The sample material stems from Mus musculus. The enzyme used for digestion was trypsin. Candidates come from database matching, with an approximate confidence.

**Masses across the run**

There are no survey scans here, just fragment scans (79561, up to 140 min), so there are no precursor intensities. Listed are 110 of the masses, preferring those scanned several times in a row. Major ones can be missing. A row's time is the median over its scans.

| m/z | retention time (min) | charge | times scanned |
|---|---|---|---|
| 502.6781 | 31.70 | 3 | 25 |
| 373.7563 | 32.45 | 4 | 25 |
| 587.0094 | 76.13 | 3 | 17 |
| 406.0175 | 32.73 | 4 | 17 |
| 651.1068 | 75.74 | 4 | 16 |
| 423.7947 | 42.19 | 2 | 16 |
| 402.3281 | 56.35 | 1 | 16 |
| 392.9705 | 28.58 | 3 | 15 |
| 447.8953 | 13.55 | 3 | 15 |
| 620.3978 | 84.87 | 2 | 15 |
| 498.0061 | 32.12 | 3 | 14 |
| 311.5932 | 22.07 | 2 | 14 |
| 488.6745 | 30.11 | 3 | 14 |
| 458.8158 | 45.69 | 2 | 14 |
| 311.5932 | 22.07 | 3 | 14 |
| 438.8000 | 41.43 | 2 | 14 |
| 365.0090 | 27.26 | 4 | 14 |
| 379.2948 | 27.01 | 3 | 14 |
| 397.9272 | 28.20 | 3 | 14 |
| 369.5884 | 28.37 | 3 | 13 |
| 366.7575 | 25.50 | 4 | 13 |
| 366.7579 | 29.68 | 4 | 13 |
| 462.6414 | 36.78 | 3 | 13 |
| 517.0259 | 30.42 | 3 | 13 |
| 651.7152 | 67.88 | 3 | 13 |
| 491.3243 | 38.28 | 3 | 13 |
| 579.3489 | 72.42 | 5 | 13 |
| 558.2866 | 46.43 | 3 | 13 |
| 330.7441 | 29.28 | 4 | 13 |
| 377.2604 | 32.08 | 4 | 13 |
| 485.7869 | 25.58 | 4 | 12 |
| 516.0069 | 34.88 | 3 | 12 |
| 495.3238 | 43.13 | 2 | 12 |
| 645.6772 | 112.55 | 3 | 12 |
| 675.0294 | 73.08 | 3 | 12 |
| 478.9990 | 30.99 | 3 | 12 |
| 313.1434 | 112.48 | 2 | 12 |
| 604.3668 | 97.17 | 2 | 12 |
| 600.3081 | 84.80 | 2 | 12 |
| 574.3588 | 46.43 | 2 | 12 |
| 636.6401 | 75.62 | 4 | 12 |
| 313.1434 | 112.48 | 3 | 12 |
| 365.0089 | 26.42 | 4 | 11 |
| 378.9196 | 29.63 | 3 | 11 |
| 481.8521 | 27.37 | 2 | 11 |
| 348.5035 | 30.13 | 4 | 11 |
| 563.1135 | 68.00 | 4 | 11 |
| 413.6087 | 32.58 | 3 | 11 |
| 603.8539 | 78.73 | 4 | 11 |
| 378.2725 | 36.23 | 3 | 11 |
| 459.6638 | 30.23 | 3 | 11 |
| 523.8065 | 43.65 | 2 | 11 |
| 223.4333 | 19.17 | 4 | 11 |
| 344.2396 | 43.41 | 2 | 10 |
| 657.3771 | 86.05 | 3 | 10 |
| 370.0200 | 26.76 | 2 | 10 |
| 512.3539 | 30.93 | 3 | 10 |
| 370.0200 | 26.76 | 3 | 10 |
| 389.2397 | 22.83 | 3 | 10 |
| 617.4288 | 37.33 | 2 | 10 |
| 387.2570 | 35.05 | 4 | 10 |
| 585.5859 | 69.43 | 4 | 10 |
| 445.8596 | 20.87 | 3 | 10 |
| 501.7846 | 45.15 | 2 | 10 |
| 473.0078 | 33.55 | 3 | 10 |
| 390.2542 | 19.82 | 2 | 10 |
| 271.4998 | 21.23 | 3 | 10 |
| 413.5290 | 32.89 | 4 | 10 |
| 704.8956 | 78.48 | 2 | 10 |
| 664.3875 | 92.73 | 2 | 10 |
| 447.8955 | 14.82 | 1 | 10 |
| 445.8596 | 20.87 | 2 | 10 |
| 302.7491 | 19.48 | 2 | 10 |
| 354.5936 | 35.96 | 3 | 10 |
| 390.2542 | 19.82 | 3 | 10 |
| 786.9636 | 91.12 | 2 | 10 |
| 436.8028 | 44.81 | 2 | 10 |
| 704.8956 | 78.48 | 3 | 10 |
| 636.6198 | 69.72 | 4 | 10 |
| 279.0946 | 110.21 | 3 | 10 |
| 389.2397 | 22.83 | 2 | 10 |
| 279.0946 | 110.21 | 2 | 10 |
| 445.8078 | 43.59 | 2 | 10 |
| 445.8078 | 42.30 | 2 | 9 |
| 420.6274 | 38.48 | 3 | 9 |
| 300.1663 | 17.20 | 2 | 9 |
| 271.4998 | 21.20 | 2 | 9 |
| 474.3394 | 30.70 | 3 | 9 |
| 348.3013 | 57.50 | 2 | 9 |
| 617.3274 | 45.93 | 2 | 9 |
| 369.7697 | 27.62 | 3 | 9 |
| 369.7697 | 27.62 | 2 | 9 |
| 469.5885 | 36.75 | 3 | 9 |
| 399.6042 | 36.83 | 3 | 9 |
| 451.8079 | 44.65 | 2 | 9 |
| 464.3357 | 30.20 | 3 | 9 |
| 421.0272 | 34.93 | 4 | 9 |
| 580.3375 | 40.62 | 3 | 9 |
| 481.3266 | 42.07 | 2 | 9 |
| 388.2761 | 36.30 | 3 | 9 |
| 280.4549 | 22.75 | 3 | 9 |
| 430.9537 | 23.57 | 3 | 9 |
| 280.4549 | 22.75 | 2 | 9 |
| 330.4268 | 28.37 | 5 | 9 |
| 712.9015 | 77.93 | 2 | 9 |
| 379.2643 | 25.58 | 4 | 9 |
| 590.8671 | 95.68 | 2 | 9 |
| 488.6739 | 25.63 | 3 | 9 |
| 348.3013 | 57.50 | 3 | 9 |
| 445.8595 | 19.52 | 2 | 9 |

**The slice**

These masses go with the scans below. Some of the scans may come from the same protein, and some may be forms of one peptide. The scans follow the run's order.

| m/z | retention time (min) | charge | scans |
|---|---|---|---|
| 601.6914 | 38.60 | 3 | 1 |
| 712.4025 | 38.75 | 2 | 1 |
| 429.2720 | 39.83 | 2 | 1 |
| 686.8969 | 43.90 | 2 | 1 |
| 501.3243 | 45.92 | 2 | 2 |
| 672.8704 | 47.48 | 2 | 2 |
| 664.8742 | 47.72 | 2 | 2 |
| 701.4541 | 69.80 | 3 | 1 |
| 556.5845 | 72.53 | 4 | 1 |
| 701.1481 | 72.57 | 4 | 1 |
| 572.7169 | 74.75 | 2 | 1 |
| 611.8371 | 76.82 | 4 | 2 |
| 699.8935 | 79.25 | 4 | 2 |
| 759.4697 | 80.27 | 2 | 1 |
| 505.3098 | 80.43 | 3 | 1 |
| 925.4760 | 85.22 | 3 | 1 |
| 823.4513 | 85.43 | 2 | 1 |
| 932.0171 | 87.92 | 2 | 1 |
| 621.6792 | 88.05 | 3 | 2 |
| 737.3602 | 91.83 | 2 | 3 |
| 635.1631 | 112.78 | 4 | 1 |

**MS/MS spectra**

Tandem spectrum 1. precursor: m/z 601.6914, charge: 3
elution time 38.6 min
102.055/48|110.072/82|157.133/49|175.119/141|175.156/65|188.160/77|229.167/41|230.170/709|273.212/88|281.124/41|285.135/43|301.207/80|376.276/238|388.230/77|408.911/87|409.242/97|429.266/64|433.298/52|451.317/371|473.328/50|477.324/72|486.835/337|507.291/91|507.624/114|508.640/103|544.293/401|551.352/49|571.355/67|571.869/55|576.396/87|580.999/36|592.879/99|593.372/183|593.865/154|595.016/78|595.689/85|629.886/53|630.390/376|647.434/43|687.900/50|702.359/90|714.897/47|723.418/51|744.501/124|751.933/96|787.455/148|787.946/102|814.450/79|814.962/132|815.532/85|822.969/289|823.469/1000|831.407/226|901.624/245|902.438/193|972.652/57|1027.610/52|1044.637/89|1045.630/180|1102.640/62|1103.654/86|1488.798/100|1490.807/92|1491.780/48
Assigned peaks: no assignments
Peptide call: unknown

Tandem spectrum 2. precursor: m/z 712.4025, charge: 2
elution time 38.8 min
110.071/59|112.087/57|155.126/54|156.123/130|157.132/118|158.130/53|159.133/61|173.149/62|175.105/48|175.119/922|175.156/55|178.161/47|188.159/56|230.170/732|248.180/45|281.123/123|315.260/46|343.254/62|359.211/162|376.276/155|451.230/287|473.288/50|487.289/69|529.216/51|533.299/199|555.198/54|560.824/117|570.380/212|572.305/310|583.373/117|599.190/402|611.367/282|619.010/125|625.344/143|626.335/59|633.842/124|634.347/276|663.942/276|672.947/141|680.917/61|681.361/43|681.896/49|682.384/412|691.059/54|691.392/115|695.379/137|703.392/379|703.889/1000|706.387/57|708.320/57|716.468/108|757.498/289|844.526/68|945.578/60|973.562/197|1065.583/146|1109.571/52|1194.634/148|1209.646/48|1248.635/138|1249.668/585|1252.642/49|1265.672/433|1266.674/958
Assigned peaks: y1 +R = 175.119, y3 +FE = 451.230, y5 +QE = 708.320, y6 +K[+229.1629] = 1065.583, y6(2+) = 533.299, b1 +[+229.1629]-E = 359.211, b2 +K[+229.1629] = 716.468, b3 +Q = 844.526, b4 +E = 973.562, b4(2+) = 487.289, b5(2+) +F = 560.824, b6 +E = 1249.668, b6(2+) = 625.344, a4 = 945.578, parent-H2O(2+) = 703.392, parent-NH3(2+) = 703.889, immonium R-NH3 = 112.087, intact tag = 230.170
Peptide call: [+229.1629]-EK[+229.1629]QEFER
Conf.: high, 90%
Protein: Nucleolar transcription factor 1 (Ubtf, P25976)

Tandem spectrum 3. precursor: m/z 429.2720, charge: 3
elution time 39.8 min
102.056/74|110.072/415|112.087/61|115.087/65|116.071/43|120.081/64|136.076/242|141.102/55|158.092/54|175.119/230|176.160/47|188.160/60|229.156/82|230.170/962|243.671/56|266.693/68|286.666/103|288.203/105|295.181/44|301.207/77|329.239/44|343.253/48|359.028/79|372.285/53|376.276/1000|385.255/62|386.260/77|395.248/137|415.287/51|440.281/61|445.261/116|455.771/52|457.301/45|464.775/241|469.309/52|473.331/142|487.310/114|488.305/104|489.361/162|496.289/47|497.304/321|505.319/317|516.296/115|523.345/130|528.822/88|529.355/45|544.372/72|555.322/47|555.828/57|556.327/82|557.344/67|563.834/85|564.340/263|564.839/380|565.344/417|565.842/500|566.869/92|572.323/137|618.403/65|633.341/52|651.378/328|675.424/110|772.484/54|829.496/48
Assigned peaks: y1 +K[+229.1629] = 376.276, y2 +E = 505.319, y3 +L = 618.403, y4 +G = 675.424, y5 +P = 772.484, y6 +G = 829.496, b1 +[+229.1629]-A = 301.207, b2 +R = 457.301, b2(2+) = 229.156, b7(2+) = 455.771, y2-H2O = 487.310, b2-NH3 = 440.281, b3-NH3 = 497.304, b5-NH3 = 651.378, immonium E = 102.056, immonium R-NH3 = 112.087, intact tag = 230.170
Peptide call: [+229.1629]-ARGPGLEK[+229.1629]
Conf.: very high, 99%
Protein: Filamin-A (Flna, Q8BTM8)

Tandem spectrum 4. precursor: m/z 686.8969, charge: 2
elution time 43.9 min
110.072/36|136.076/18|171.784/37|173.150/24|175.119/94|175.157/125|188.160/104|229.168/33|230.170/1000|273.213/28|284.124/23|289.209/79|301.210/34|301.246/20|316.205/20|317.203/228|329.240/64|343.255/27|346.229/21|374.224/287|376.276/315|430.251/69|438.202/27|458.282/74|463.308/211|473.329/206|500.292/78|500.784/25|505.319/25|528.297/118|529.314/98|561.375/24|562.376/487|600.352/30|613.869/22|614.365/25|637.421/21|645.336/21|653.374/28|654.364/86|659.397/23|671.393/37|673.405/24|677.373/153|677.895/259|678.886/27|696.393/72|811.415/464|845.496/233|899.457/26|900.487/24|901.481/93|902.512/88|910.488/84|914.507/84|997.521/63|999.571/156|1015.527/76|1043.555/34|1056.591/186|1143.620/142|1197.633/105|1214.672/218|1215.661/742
Assigned peaks: y1 +K[+229.1629] = 376.276, y2 +S = 463.308, y3 +V = 562.376, y6 +PAD = 845.496, y7 +G = 902.512, y8 +P = 999.571, y8(2+) = 500.292, y9 +G = 1056.591, b1 +[+229.1629]-S = 317.203, b2 +G = 374.224, b4 +PG = 528.297, b6 +PA = 696.393, b7 +D = 811.415, b8 +V = 910.488, b9 +S = 997.521, y4-H2O = 659.397, a1 = 289.209, a2 = 346.229, parent-H2O(2+) = 677.895, int(PAD) = 284.124, int(PGPAD) = 438.202, intact tag = 230.170
Peptide call: [+229.1629]-SGPGPADVSK[+229.1629]
Conf.: very high, 99%
Protein: Filamin-A (Flna, Q8BTM8)

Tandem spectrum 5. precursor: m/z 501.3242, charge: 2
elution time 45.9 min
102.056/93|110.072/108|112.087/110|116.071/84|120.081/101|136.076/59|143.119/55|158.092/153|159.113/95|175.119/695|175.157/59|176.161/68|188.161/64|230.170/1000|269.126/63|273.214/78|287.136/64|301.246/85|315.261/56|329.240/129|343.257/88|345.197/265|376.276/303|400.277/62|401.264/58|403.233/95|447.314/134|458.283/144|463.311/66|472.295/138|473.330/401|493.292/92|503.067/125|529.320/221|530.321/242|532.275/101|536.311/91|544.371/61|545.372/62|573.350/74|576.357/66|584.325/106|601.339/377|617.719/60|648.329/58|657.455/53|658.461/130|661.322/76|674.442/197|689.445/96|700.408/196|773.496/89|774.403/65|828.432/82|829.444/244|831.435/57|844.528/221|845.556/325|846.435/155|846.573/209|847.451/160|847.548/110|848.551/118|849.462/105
Assigned peaks: no assignments
Peptide call: none found

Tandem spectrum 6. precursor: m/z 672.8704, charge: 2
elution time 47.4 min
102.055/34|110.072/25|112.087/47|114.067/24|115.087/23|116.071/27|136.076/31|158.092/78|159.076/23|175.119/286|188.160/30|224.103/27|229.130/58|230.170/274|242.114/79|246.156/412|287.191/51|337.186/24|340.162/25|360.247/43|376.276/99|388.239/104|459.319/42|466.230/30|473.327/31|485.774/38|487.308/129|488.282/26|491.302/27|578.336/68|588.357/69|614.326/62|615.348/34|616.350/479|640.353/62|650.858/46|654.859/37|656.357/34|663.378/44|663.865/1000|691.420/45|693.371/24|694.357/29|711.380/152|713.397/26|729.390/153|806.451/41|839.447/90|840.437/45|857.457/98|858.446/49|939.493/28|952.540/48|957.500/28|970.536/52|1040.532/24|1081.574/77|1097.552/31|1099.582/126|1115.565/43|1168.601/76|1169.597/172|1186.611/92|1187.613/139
Assigned peaks: no assignments
Peptide call: none found

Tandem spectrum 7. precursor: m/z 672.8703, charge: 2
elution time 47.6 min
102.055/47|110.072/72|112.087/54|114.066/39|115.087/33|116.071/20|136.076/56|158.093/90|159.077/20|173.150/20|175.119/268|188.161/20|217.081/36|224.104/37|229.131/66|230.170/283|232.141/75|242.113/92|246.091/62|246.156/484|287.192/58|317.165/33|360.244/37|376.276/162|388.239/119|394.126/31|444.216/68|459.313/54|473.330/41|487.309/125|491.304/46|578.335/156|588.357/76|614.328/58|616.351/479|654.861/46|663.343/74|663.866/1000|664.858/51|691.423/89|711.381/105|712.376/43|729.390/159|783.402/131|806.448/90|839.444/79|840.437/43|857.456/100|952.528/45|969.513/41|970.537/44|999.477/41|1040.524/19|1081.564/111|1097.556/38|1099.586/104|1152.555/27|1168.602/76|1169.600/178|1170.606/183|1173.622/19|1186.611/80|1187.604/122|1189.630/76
Assigned peaks: no assignments
Peptide call: no peptide assigned

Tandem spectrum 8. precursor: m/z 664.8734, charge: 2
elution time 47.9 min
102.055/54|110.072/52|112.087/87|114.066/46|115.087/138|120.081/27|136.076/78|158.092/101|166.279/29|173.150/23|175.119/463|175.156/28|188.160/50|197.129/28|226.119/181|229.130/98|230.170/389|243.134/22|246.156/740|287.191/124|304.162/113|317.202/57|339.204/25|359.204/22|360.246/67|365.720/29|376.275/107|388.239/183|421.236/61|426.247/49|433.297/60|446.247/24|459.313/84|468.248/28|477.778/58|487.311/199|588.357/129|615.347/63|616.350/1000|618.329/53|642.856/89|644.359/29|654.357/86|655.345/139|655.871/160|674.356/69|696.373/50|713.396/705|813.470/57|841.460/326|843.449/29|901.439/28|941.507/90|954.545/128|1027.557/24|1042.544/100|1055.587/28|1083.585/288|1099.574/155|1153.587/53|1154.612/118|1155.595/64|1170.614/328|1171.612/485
Assigned peaks: y1 +R = 175.119, y2 +A = 246.156, y8 = 941.507, y9 +T = 1042.544, b1 +[+229.1629]-G = 287.191, b2 +T = 388.239, b3 +V = 487.311, b4 +E = 616.350, b5 +P = 713.396, b6 +Q = 841.460, b7 +L = 954.545, b8 +E = 1083.585, b9 +A = 1154.612, y1-NH3 = 158.092, y2-NH3 = 229.130, y6-NH3 = 696.373, a2 = 360.246, a3 = 459.313, a4 = 588.357, a6 = 813.470, a8 = 1055.587, parent-H2O(2+) = 655.871, int(PQ) = 226.119, int(LE) = 243.134, int(PQL) = 339.204, int(EPQL) = 468.248, immonium E = 102.055, immonium R-NH3 = 112.087, intact tag = 230.170
Peptide call: [+229.1629]-GTVEPQLEAR
Conf.: very high, 99%
Protein: Filamin-A (Flna, Q8BTM8)

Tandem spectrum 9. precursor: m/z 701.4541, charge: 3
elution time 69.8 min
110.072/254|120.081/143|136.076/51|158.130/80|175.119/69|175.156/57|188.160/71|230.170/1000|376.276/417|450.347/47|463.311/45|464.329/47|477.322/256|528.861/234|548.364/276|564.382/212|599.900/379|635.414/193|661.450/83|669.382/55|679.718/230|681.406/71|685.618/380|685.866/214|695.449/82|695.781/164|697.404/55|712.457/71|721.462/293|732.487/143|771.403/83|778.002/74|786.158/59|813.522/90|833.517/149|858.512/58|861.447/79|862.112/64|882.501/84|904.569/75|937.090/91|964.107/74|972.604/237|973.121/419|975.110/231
Assigned peaks: y1 +K[+229.1629] = 376.276, y2 +T = 477.322, y3 +A = 548.364, y4 +L = 661.450, y5 +A = 732.487, y6 +T = 833.517, y7 +A = 904.569, b5(2+) = 528.861, b6(2+) +A = 564.382, b7(2+) +A = 599.900, b8(2+) +A = 635.414, b10(2+) +TA = 721.462, b11(2+) +L = 778.002, b12(2+) +A = 813.522, b10-H2O(2+) = 712.457, parent-H2O(3+) = 695.449, parent-NH3(3+) = 695.781, intact tag = 230.170
Peptide call: VK[+229.1629]K[+229.1629]LEAAATALATK[+229.1629]
Conf.: very high, 99%
Protein: Large ribosomal subunit protein uL4 (Rpl4, Q9D8E6)

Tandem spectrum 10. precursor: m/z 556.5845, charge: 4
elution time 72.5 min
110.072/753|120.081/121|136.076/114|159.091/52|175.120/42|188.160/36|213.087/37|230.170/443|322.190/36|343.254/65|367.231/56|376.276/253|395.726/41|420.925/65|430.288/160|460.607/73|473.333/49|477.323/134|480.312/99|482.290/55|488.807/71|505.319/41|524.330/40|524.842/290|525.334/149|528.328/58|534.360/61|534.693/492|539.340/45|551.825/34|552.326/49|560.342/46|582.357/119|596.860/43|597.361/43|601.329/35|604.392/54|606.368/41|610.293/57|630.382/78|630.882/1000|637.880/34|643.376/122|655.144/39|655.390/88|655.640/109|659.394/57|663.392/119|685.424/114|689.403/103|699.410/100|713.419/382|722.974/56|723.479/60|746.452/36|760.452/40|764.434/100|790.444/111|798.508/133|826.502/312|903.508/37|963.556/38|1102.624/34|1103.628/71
Assigned peaks: y1 +K[+229.1629] = 376.276, y2 +E = 505.319, y3 +V = 604.392, y5(2+) +SK[+229.1629] = 524.842, y6(2+) +D = 582.357, y7(2+) +P = 630.882, y7(3+) = 420.925, y8(2+) +H = 699.410, b1 +[+229.1629]-L = 343.254, b2 +S = 430.288, b4 +PW = 713.419, b5 +I = 826.502, b6 +H = 963.556, b6(2+) = 482.290, a4 = 685.424, a5 = 798.508, parent-NH3(4+) = 552.326, int(PD) = 213.087, int(DSK[+229.1629]V) = 659.394, immonium H = 110.072, immonium W = 159.091, intact tag = 230.170
Peptide call: [+229.1629]-LSPWIHPDSK[+229.1629]VEK[+229.1629]
Conf.: very high, 99%
Protein: Protein arginine N-methyltransferase 5 (Prmt5, Q8CIG8)

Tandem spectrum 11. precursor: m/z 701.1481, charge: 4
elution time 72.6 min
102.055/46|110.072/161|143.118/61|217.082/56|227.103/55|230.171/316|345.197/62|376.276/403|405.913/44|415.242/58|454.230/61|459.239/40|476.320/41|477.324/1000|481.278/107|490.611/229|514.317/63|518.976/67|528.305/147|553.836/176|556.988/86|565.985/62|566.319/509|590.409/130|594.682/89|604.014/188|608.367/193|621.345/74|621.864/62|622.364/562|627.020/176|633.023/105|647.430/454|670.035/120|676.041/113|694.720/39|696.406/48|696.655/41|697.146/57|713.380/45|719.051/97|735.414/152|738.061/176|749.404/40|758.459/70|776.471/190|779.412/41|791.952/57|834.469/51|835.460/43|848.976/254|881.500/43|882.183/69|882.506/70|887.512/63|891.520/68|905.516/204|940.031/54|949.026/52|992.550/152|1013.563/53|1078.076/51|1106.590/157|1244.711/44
Assigned peaks: y1 +K[+229.1629] = 376.276, y2 +T = 477.324, y3 +I = 590.409, y4 +G = 647.430, y5 +E = 776.471, y6 +E = 905.516, y7 +S = 992.550, b1 +[+229.1629]-D = 345.197, b3 +YI = 621.345, b4 +Q = 749.404, b5(2+) +K[+229.1629] = 553.836, b6(2+) +H = 622.364, b6(3+) = 415.242, b8(2+) +PE = 735.414, b8(3+) = 490.611, b9(2+) +L = 791.952, b9(3+) = 528.305, b10(2+) +N = 848.976, b10(3+) = 566.319, b11(3+) +I = 604.014, b12(2+) +S = 949.026, b12(3+) = 633.023, b13(2+) +E = 1013.563, b13(3+) = 676.041, b14(2+) +E = 1078.076, b14(3+) = 719.051, b15(2+) +G = 1106.590, b15(3+) = 738.061, y5-H2O = 758.459, y6-H2O = 887.512, b12-H2O(2+) = 940.031, int(SE) = 217.082, int(PE) = 227.103, int(PELN) = 454.230, immonium E = 102.055, immonium H = 110.072, intact tag = 230.171
Peptide call: [+229.1629]-DYIQK[+229.1629]HPELNISEEGITK[+229.1629]
Conf.: very high, 99%
Protein: Nucleolar transcription factor 1 (Ubtf, P25976)

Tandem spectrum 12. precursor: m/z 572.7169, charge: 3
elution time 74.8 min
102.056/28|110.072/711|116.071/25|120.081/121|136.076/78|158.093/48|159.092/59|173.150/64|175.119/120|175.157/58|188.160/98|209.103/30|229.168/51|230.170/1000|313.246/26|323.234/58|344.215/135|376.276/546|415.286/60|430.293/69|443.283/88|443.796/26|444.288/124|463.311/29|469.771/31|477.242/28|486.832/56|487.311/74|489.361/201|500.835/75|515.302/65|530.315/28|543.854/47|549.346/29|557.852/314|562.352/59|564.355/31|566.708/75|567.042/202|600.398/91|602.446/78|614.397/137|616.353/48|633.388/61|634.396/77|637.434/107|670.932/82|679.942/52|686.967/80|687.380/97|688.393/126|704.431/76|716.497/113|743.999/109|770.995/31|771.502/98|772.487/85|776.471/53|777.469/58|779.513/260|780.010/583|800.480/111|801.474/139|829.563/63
Assigned peaks: y1 +K[+229.1629] = 376.276, y2 +L = 489.361, y3 +I = 602.446, y4 +N = 716.497, y5 +L = 829.563, y5(2+) = 415.286, y7(2+) +SK[+229.1629] = 637.434, y8(2+) +V = 686.967, b1 +[+229.1629]-N = 344.215, b2 +V = 443.283, b3 +S = 530.315, b4(2+) +K[+229.1629] = 444.288, b5(2+) +L = 500.835, b6(2+) +N = 557.852, b7(2+) +I = 614.397, b8(2+) +L = 670.932, b6-NH3(2+) = 549.346, parent-H2O(3+) = 566.708, parent-NH3(3+) = 567.042, intact tag = 230.170
Peptide call: [+229.1629]-NVSK[+229.1629]LNILK[+229.1629]
Conf.: very high, 99%
Protein: Large ribosomal subunit protein uL4 (Rpl4, Q9D8E6)

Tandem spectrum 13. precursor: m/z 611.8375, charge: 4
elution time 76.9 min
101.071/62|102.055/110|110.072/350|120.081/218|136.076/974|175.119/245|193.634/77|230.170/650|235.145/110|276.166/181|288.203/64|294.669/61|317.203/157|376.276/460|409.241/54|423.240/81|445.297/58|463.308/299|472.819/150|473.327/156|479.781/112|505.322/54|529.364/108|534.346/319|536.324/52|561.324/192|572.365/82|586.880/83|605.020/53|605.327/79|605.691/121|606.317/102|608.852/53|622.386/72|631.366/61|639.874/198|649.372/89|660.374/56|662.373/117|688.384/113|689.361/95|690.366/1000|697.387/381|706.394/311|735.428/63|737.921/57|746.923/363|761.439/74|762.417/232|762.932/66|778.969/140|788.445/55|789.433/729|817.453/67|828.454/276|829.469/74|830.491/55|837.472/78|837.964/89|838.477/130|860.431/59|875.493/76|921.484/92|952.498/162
Assigned peaks: y1 +K[+229.1629] = 376.276, y2 +S = 463.308, y3 +A = 534.346, y4 +D = 649.372, y5 +G = 706.394, y7 +SQ = 921.484, y8(2+) +K[+229.1629] = 639.874, y9(2+) +D = 697.387, y10(2+) +V = 746.923, y11(2+) +Y = 828.454, b1 +[+229.1629]-S = 317.203, b3 +PF = 561.324, b4 +E = 690.366, b5 +V = 789.433, b6 +Y = 952.498, y2-H2O = 445.297, y4-H2O = 631.366, y5-H2O = 688.384, y5-NH3 = 689.361, y10-H2O(2+) = 737.921, a4 = 662.373, a5 = 761.439, int(YVDK[+229.1629]) = 735.428, immonium Q = 101.071, immonium E = 102.055, immonium F = 120.081, immonium Y = 136.076, intact tag = 230.170
Peptide call: [+229.1629]-SPFEVYVDK[+229.1629]SQGDASK[+229.1629]
Conf.: very high, 99%
Protein: Filamin-A (Flna, Q8BTM8)

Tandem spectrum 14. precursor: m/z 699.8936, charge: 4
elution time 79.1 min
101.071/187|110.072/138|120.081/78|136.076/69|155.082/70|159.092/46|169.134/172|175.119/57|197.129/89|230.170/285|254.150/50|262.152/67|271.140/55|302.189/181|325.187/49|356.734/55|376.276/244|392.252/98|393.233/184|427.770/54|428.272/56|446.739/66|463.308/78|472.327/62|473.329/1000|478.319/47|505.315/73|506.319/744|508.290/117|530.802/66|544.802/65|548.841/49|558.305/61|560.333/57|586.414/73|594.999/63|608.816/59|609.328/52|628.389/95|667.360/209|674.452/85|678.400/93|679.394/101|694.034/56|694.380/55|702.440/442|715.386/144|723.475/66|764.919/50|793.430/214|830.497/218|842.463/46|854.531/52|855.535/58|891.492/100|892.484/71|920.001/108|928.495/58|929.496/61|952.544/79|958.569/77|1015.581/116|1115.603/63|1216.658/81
Assigned peaks: y1 +K[+229.1629] = 376.276, y2 +P = 473.329, y3 +I = 586.414, y4 +H = 723.475, y7 +GGD = 952.544, y8 +Y = 1115.603, y8(2+) = 558.305, y9 +T = 1216.658, y11(2+) +NV = 715.386, y12(2+) +V = 764.919, y13(2+) +G = 793.430, y15(2+) +PV = 891.492, y16(2+) +G = 920.001, b1 +[+229.1629]-Y = 393.233, b2 +I = 506.319, b4 +PV = 702.440, b5 +Q = 830.497, b6 +Q = 958.569, b7 +G = 1015.581, a2 = 478.319, int(GP) = 155.082, int(PV-CO) = 169.134, int(PV) = 197.129, int(GPV) = 254.150, int(GVN) = 271.140, int(PVQ) = 325.187, immonium Q = 101.071, immonium H = 110.072, immonium Y = 136.076, intact tag = 230.170
Peptide call: [+229.1629]-YIPVQQGPVGVNVTYGGDHIPK[+229.1629]
Conf.: very high, 99%
Protein: Filamin-A (Flna, Q8BTM8)

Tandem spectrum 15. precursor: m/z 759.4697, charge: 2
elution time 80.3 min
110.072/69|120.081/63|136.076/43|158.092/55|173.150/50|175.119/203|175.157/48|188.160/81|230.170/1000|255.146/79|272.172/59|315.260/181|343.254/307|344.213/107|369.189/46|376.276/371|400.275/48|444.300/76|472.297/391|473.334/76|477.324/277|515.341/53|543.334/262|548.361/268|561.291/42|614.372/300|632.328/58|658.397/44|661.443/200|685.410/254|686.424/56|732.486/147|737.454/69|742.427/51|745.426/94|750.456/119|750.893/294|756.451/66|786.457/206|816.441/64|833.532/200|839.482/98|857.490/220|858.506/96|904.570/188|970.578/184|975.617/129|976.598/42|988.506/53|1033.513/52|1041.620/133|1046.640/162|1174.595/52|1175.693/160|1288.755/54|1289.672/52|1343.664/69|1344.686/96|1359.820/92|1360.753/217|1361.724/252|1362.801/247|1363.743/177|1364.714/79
Compared with scan 9, the neutral mass is about 584.42 Da lighter. Recurring here: scan 9's y1, y2, y3, y4, y5, y6 and y7.
Assigned peaks: y1 +K[+229.1629] = 376.276, y2 +T = 477.324, y3 +A = 548.361, y4 +L = 661.443, y5 +A = 732.486, y6 +T = 833.532, y7 +A = 904.570, y9 +AA = 1046.640, y10 +E = 1175.693, b1 +[+229.1629]-L = 343.254, b2 +E = 472.297, b3 +A = 543.334, b4 +A = 614.372, b5 +A = 685.410, b6 +T = 786.457, b7 +A = 857.490, b8 +L = 970.578, b9 +A = 1041.620, b7-H2O = 839.482, a1 = 315.260, a2 = 444.300, a3 = 515.341, intact tag = 230.170
Peptide call: [+229.1629]-LEAAATALATK[+229.1629]
Conf.: very high, 99%
Protein: Large ribosomal subunit protein uL4 (Rpl4, Q9D8E6)

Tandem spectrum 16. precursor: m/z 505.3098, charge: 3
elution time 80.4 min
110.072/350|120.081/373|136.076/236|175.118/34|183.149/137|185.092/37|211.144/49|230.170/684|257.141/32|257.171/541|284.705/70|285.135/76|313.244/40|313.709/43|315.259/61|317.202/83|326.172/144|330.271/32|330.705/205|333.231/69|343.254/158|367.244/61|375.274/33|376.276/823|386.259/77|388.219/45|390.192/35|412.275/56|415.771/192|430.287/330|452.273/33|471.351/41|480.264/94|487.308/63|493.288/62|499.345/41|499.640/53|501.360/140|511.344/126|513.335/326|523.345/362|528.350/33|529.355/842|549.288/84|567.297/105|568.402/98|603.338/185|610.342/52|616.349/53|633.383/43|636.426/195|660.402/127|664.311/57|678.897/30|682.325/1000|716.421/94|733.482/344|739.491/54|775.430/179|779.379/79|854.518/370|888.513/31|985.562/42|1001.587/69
Assigned peaks: y1 +K[+229.1629] = 376.276, y2 +H = 513.335, y2(2+) = 257.171, y3 +F = 660.402, y3(2+) = 330.705, y4 +D = 775.430, y4(2+) = 388.219, y5 +I = 888.513, y6 +P = 985.562, y6(2+) = 493.288, b1 +[+229.1629]-I = 343.254, b2 +S = 430.287, b3 +V = 529.355, b5 +PI = 739.491, b6 +D = 854.518, b7 +F = 1001.587, b2-H2O = 412.275, b3-H2O = 511.344, a1 = 315.259, a3 = 501.360, int(PI-CO) = 183.149, int(PI) = 211.144, int(FH-CO) = 257.141, int(FH) = 285.135, int(PID) = 326.172, immonium H = 110.072, immonium F = 120.081, intact tag = 230.170
Peptide call: [+229.1629]-ISVPIDFHK[+229.1629]
Conf.: very high, 99%
Protein: DNA primase small subunit (Prim1, P20664)

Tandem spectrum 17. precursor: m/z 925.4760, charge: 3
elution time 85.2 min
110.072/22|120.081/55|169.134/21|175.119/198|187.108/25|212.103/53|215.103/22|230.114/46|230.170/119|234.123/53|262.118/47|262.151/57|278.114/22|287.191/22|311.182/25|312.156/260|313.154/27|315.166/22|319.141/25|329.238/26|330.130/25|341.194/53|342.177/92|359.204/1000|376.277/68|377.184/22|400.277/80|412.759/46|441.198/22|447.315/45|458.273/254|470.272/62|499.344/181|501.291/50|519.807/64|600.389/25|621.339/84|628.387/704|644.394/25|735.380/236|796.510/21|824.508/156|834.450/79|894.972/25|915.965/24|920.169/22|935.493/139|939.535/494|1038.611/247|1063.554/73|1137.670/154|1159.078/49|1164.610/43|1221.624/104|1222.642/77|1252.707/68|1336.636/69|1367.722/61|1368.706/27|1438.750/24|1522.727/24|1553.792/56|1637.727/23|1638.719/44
Assigned peaks: y1 +R = 175.119, y2 +S = 262.151, y3 +P = 359.204, y4 +V = 458.273, y5 +Y = 621.339, y6 +N = 735.380, y7 +V = 834.450, y8 +T = 935.493, y9 +Q = 1063.554, y10 +T = 1164.610, y11 +G = 1221.624, y12 +D = 1336.636, y14 +N[+0.9840]A = 1522.727, y15 +D = 1637.727, b1 +[+229.1629]-G = 287.191, b2 +L = 400.277, b3 +V = 499.344, b4 +E = 628.387, b6 +PV = 824.508, b7 +D = 939.535, b8 +V = 1038.611, b9 +V = 1137.670, b10 +D = 1252.707, b11 +N[+0.9840] = 1367.722, b12 +A = 1438.750, b13 +D = 1553.792, y3-H2O = 341.194, y3-NH3 = 342.177, a4 = 600.389, a6 = 796.510, int(VD-CO) = 187.108, int(TQ-H2O) = 212.103, int(VD) = 215.103, int(TQ) = 230.114, int(NY) = 278.114, int(PVD) = 312.156, int(TVN) = 315.166, int(VDN[+0.9840]) = 330.130, int(VNY) = 377.184, int(EPVD) = 441.198, intact tag = 230.170, y15 isotope = 1638.719
Peptide call: [+229.1629]-GLVEPVDVVDN[+0.9840]ADGTQTVNYVPSR
Conf.: very high, 99%
Protein: Filamin-A (Flna, Q8BTM8)

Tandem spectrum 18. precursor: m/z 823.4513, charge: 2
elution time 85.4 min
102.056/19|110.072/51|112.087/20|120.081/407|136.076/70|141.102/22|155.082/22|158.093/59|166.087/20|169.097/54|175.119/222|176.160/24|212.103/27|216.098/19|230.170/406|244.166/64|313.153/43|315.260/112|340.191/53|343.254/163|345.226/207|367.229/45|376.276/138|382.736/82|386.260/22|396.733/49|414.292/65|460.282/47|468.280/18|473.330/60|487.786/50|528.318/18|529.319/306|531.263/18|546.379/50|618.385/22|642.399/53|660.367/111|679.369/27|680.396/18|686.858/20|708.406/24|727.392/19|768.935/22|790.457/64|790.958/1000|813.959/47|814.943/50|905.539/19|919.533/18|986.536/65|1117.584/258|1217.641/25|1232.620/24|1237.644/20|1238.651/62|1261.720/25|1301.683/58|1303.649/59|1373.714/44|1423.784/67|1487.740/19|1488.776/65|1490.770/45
Assigned peaks: y1 +R = 175.119, y3 +GL = 345.226, y6 +LSD = 660.367, y10 = 1117.584, y11 +N[+0.9840] = 1232.620, y12 +A = 1303.649, b1 +[+229.1629]-I = 343.254, b2 +A = 414.292, b3 +N[+0.9840] = 529.319, b4 +L = 642.399, b7 +QTD = 986.536, b10 +LSD = 1301.683, y1-NH3 = 158.093, a1 = 315.260, parent-NH3(2+) = 814.943, immonium R-NH3 = 112.087, intact tag = 230.170
Peptide call: [+229.1629]-IAN[+0.9840]LQTDLSDGLR
Conf.: very high, 99%
Protein: Filamin-A (Flna, Q8BTM8)

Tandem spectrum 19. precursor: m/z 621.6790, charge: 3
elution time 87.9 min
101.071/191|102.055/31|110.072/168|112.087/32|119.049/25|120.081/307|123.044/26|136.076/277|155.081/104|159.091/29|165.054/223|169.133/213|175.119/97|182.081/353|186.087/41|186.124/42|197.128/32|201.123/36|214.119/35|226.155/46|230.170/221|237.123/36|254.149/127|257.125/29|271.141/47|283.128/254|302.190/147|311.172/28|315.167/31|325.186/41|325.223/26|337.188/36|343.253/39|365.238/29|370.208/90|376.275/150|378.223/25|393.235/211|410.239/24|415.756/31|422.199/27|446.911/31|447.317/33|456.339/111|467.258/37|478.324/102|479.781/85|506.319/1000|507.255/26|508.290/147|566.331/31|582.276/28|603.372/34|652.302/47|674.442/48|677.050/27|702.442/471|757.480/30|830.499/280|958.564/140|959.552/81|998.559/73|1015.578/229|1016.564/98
Relative to scan 14, this peptide measures about 933.53 Da lighter. Shared peaks include that scan's b1, b2, b4, b5, b6 and b7. Shifted by that mass: scan 14's y9 to 283.128 (y2 here).
Assigned peaks: y1 +Y = 182.081, y2 +T = 283.128, b1 +[+229.1629]-Y = 393.235, b2 +I = 506.319, b3 +P = 603.372, b4 +V = 702.442, b5 +Q = 830.499, b6 +Q = 958.564, b7 +G = 1015.578, b7-NH3 = 998.559, a1 = 365.238, a2 = 478.324, a4 = 674.442, int(GP) = 155.081, int(PV-CO) = 169.133, int(QG) = 186.087, int(VN-CO) = 186.124, int(PV) = 197.128, int(VT) = 201.123, int(VN) = 214.119, int(GPV) = 254.149, int(QQ) = 257.125, int(GVN) = 271.141, int(GPVG) = 311.172, int(NVT) = 315.167, int(PVQ) = 325.186, int(VGVN) = 370.208, int(PVGVN) = 467.258, int(PVGVNV) = 566.331, immonium Q = 101.071, immonium Y = 136.076, intact tag = 230.170
Peptide call: [+229.1629]-YIPVQQGPVGVNVTY
Conf.: very high, 99%
Protein: Filamin-A (Flna, Q8BTM8)

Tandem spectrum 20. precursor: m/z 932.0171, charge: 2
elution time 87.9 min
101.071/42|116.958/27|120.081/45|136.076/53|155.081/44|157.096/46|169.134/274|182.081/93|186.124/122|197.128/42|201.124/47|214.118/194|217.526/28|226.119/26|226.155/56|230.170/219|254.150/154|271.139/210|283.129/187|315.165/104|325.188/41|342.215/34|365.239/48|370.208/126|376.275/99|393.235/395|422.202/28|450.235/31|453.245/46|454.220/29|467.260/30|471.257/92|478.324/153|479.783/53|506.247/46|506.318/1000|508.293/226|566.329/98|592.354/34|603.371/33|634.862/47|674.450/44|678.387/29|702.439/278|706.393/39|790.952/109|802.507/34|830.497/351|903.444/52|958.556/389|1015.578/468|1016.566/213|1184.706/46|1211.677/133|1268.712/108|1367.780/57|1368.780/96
The same neutral mass as scan 19, at another charge and at about the same time. Recurring here: scan 19's b2, b3, b4, b5, b6, b7, y1 and y2.
Assigned peaks: y1 +Y = 182.081, y2 +T = 283.129, b1 +[+229.1629]-Y = 393.235, b2 +I = 506.318, b3 +P = 603.371, b4 +V = 702.439, b5 +Q = 830.497, b6 +Q = 958.556, b7 +G = 1015.578, b10 +PVG = 1268.712, b11 +V = 1367.780, a1 = 365.239, a2 = 478.324, a5 = 802.507, int(GP) = 155.081, int(VG) = 157.096, int(PV-CO) = 169.134, int(VN-CO) = 186.124, int(PV) = 197.128, int(VT) = 201.124, int(VN) = 214.118, int(GPV) = 254.150, int(GVN) = 271.139, int(NVT) = 315.165, int(PVQ) = 325.188, int(VGVN) = 370.208, int(PVQQ) = 453.245, int(PVGVN) = 467.260, int(PVGVNV) = 566.329, immonium Q = 101.071, immonium Y = 136.076, intact tag = 230.170
Peptide call: [+229.1629]-YIPVQQGPVGVNVTY
Conf.: very high, 99%
Protein: Filamin-A (Flna, Q8BTM8)

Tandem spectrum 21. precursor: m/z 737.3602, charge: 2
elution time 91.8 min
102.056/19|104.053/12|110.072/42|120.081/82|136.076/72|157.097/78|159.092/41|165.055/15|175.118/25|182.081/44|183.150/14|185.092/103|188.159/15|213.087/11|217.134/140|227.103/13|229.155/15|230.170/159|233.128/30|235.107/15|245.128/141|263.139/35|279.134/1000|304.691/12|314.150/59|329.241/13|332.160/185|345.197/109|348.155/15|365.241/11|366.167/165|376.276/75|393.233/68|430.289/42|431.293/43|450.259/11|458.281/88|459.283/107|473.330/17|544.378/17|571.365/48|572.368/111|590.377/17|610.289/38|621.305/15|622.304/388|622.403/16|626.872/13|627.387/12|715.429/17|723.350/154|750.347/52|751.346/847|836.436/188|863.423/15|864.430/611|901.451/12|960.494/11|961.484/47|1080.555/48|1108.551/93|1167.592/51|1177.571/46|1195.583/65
Assigned peaks: y1 +Y = 182.081, y2 +P = 279.134, y3 +S = 366.167, y5 +PF = 610.289, b1 +[+229.1629]-Y = 393.233, b2 +G = 450.259, b4 +GD = 622.304, b5 +E = 751.346, b6 +I = 864.430, b7 +P = 961.484, b8 +F = 1108.551, b9 +S = 1195.583, y3-H2O = 348.155, b9-H2O = 1177.571, a1 = 365.241, a5 = 723.350, a6 = 836.436, a8 = 1080.555, a9 = 1167.592, int(SP-CO) = 157.097, int(SP) = 185.092, int(PF-CO) = 217.134, int(FS) = 235.107, int(PF) = 245.128, int(PFS-H2O) = 314.150, int(PFS) = 332.160, immonium E = 102.056, immonium F = 120.081, immonium Y = 136.076, intact tag = 230.170
Peptide call: [+229.1629]-YGGDEIPFSPY
Conf.: very high, 99%
Protein: Filamin-A (Flna, Q8BTM8)

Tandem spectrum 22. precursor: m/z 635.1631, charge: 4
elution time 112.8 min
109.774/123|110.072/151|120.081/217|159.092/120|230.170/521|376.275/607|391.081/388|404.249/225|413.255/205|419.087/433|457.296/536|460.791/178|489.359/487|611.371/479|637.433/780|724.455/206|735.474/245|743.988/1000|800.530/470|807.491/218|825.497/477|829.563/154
Relative to scan 12, the neutral mass is about 821.49 Da heavier. Shared peaks include scan 12's y1, y2, y5 and y7(2+).
Assigned peaks: y1 +K[+229.1629] = 376.275, y2 +L = 489.359, y5 +LNI = 829.563, y7(2+) +SK[+229.1629] = 637.433, y9(2+) +NV = 743.988, y10(2+) +L = 800.530, b2 +[+229.1629]-NI = 457.296, b4 +PG = 611.371, b5 +I = 724.455, b6 +T = 825.497, y9-NH3(2+) = 735.474, b6-H2O = 807.491, intact tag = 230.170
Peptide call: [+229.1629]-NIPGITLLNVSK[+229.1629]LNILK[+229.1629]
Conf.: very high, 99%
Protein: Large ribosomal subunit protein uL4 (Rpl4, Q9D8E6)

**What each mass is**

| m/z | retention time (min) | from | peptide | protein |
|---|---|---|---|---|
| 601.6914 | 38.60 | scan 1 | unlabelled | - |
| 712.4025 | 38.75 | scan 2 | [+229.1629]-EK[+229.1629]QEFER | Ubtf |
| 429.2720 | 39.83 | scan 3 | [+229.1629]-ARGPGLEK[+229.1629] | Flna |
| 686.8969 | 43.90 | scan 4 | [+229.1629]-SGPGPADVSK[+229.1629] | Flna |
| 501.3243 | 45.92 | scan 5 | unlabelled | - |
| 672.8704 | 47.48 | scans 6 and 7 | unlabelled | - |
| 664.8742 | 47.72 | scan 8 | [+229.1629]-GTVEPQLEAR | Flna |
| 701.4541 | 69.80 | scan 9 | VK[+229.1629]K[+229.1629]LEAAATALATK[+229.1629] | Rpl4 |
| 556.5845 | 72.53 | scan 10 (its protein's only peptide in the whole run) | [+229.1629]-LSPWIHPDSK[+229.1629]VEK[+229.1629] | Prmt5 (rests on one peptide) |
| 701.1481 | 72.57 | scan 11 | [+229.1629]-DYIQK[+229.1629]HPELNISEEGITK[+229.1629] | Ubtf |
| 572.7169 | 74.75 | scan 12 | [+229.1629]-NVSK[+229.1629]LNILK[+229.1629] | Rpl4 |
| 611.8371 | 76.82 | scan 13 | [+229.1629]-SPFEVYVDK[+229.1629]SQGDASK[+229.1629] | Flna |
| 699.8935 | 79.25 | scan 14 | [+229.1629]-YIPVQQGPVGVNVTYGGDHIPK[+229.1629] | Flna |
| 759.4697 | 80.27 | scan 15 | [+229.1629]-LEAAATALATK[+229.1629] | Rpl4 |
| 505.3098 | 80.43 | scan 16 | [+229.1629]-ISVPIDFHK[+229.1629] | Prim1 |
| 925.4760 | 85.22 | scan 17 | [+229.1629]-GLVEPVDVVDN[+0.9840]ADGTQTVNYVPSR | Flna |
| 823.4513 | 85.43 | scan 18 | [+229.1629]-IAN[+0.9840]LQTDLSDGLR | Flna |
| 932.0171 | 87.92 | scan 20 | [+229.1629]-YIPVQQGPVGVNVTY | Flna |
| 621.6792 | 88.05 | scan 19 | [+229.1629]-YIPVQQGPVGVNVTY | Flna |
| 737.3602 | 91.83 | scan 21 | [+229.1629]-YGGDEIPFSPY | Flna |
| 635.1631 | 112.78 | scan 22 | [+229.1629]-NIPGITLLNVSK[+229.1629]LNILK[+229.1629] | Rpl4 |

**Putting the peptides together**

- Scans 2 and 11: 2 peptides of Nucleolar transcription factor 1 (Ubtf, P25976). These scans cover residues 168-174 and 262-279 of its 765 residues.
- Scans 3, 4, 8, 13, 14, 17, 18, 19, 20 and 21: 9 peptides of Filamin-A (Flna, Q8BTM8). These scans cover residues 64-76, 368-383, 428-437, 677-684, 937-958, 1492-1515, 1622-1632 and 2550-2559 of its 2647 residues.
- Scans 9, 12, 15 and 22: 4 peptides of Large ribosomal subunit protein uL4 (Rpl4, Q9D8E6). These scans cover residues 223-239 and 351-364 of its 419 residues.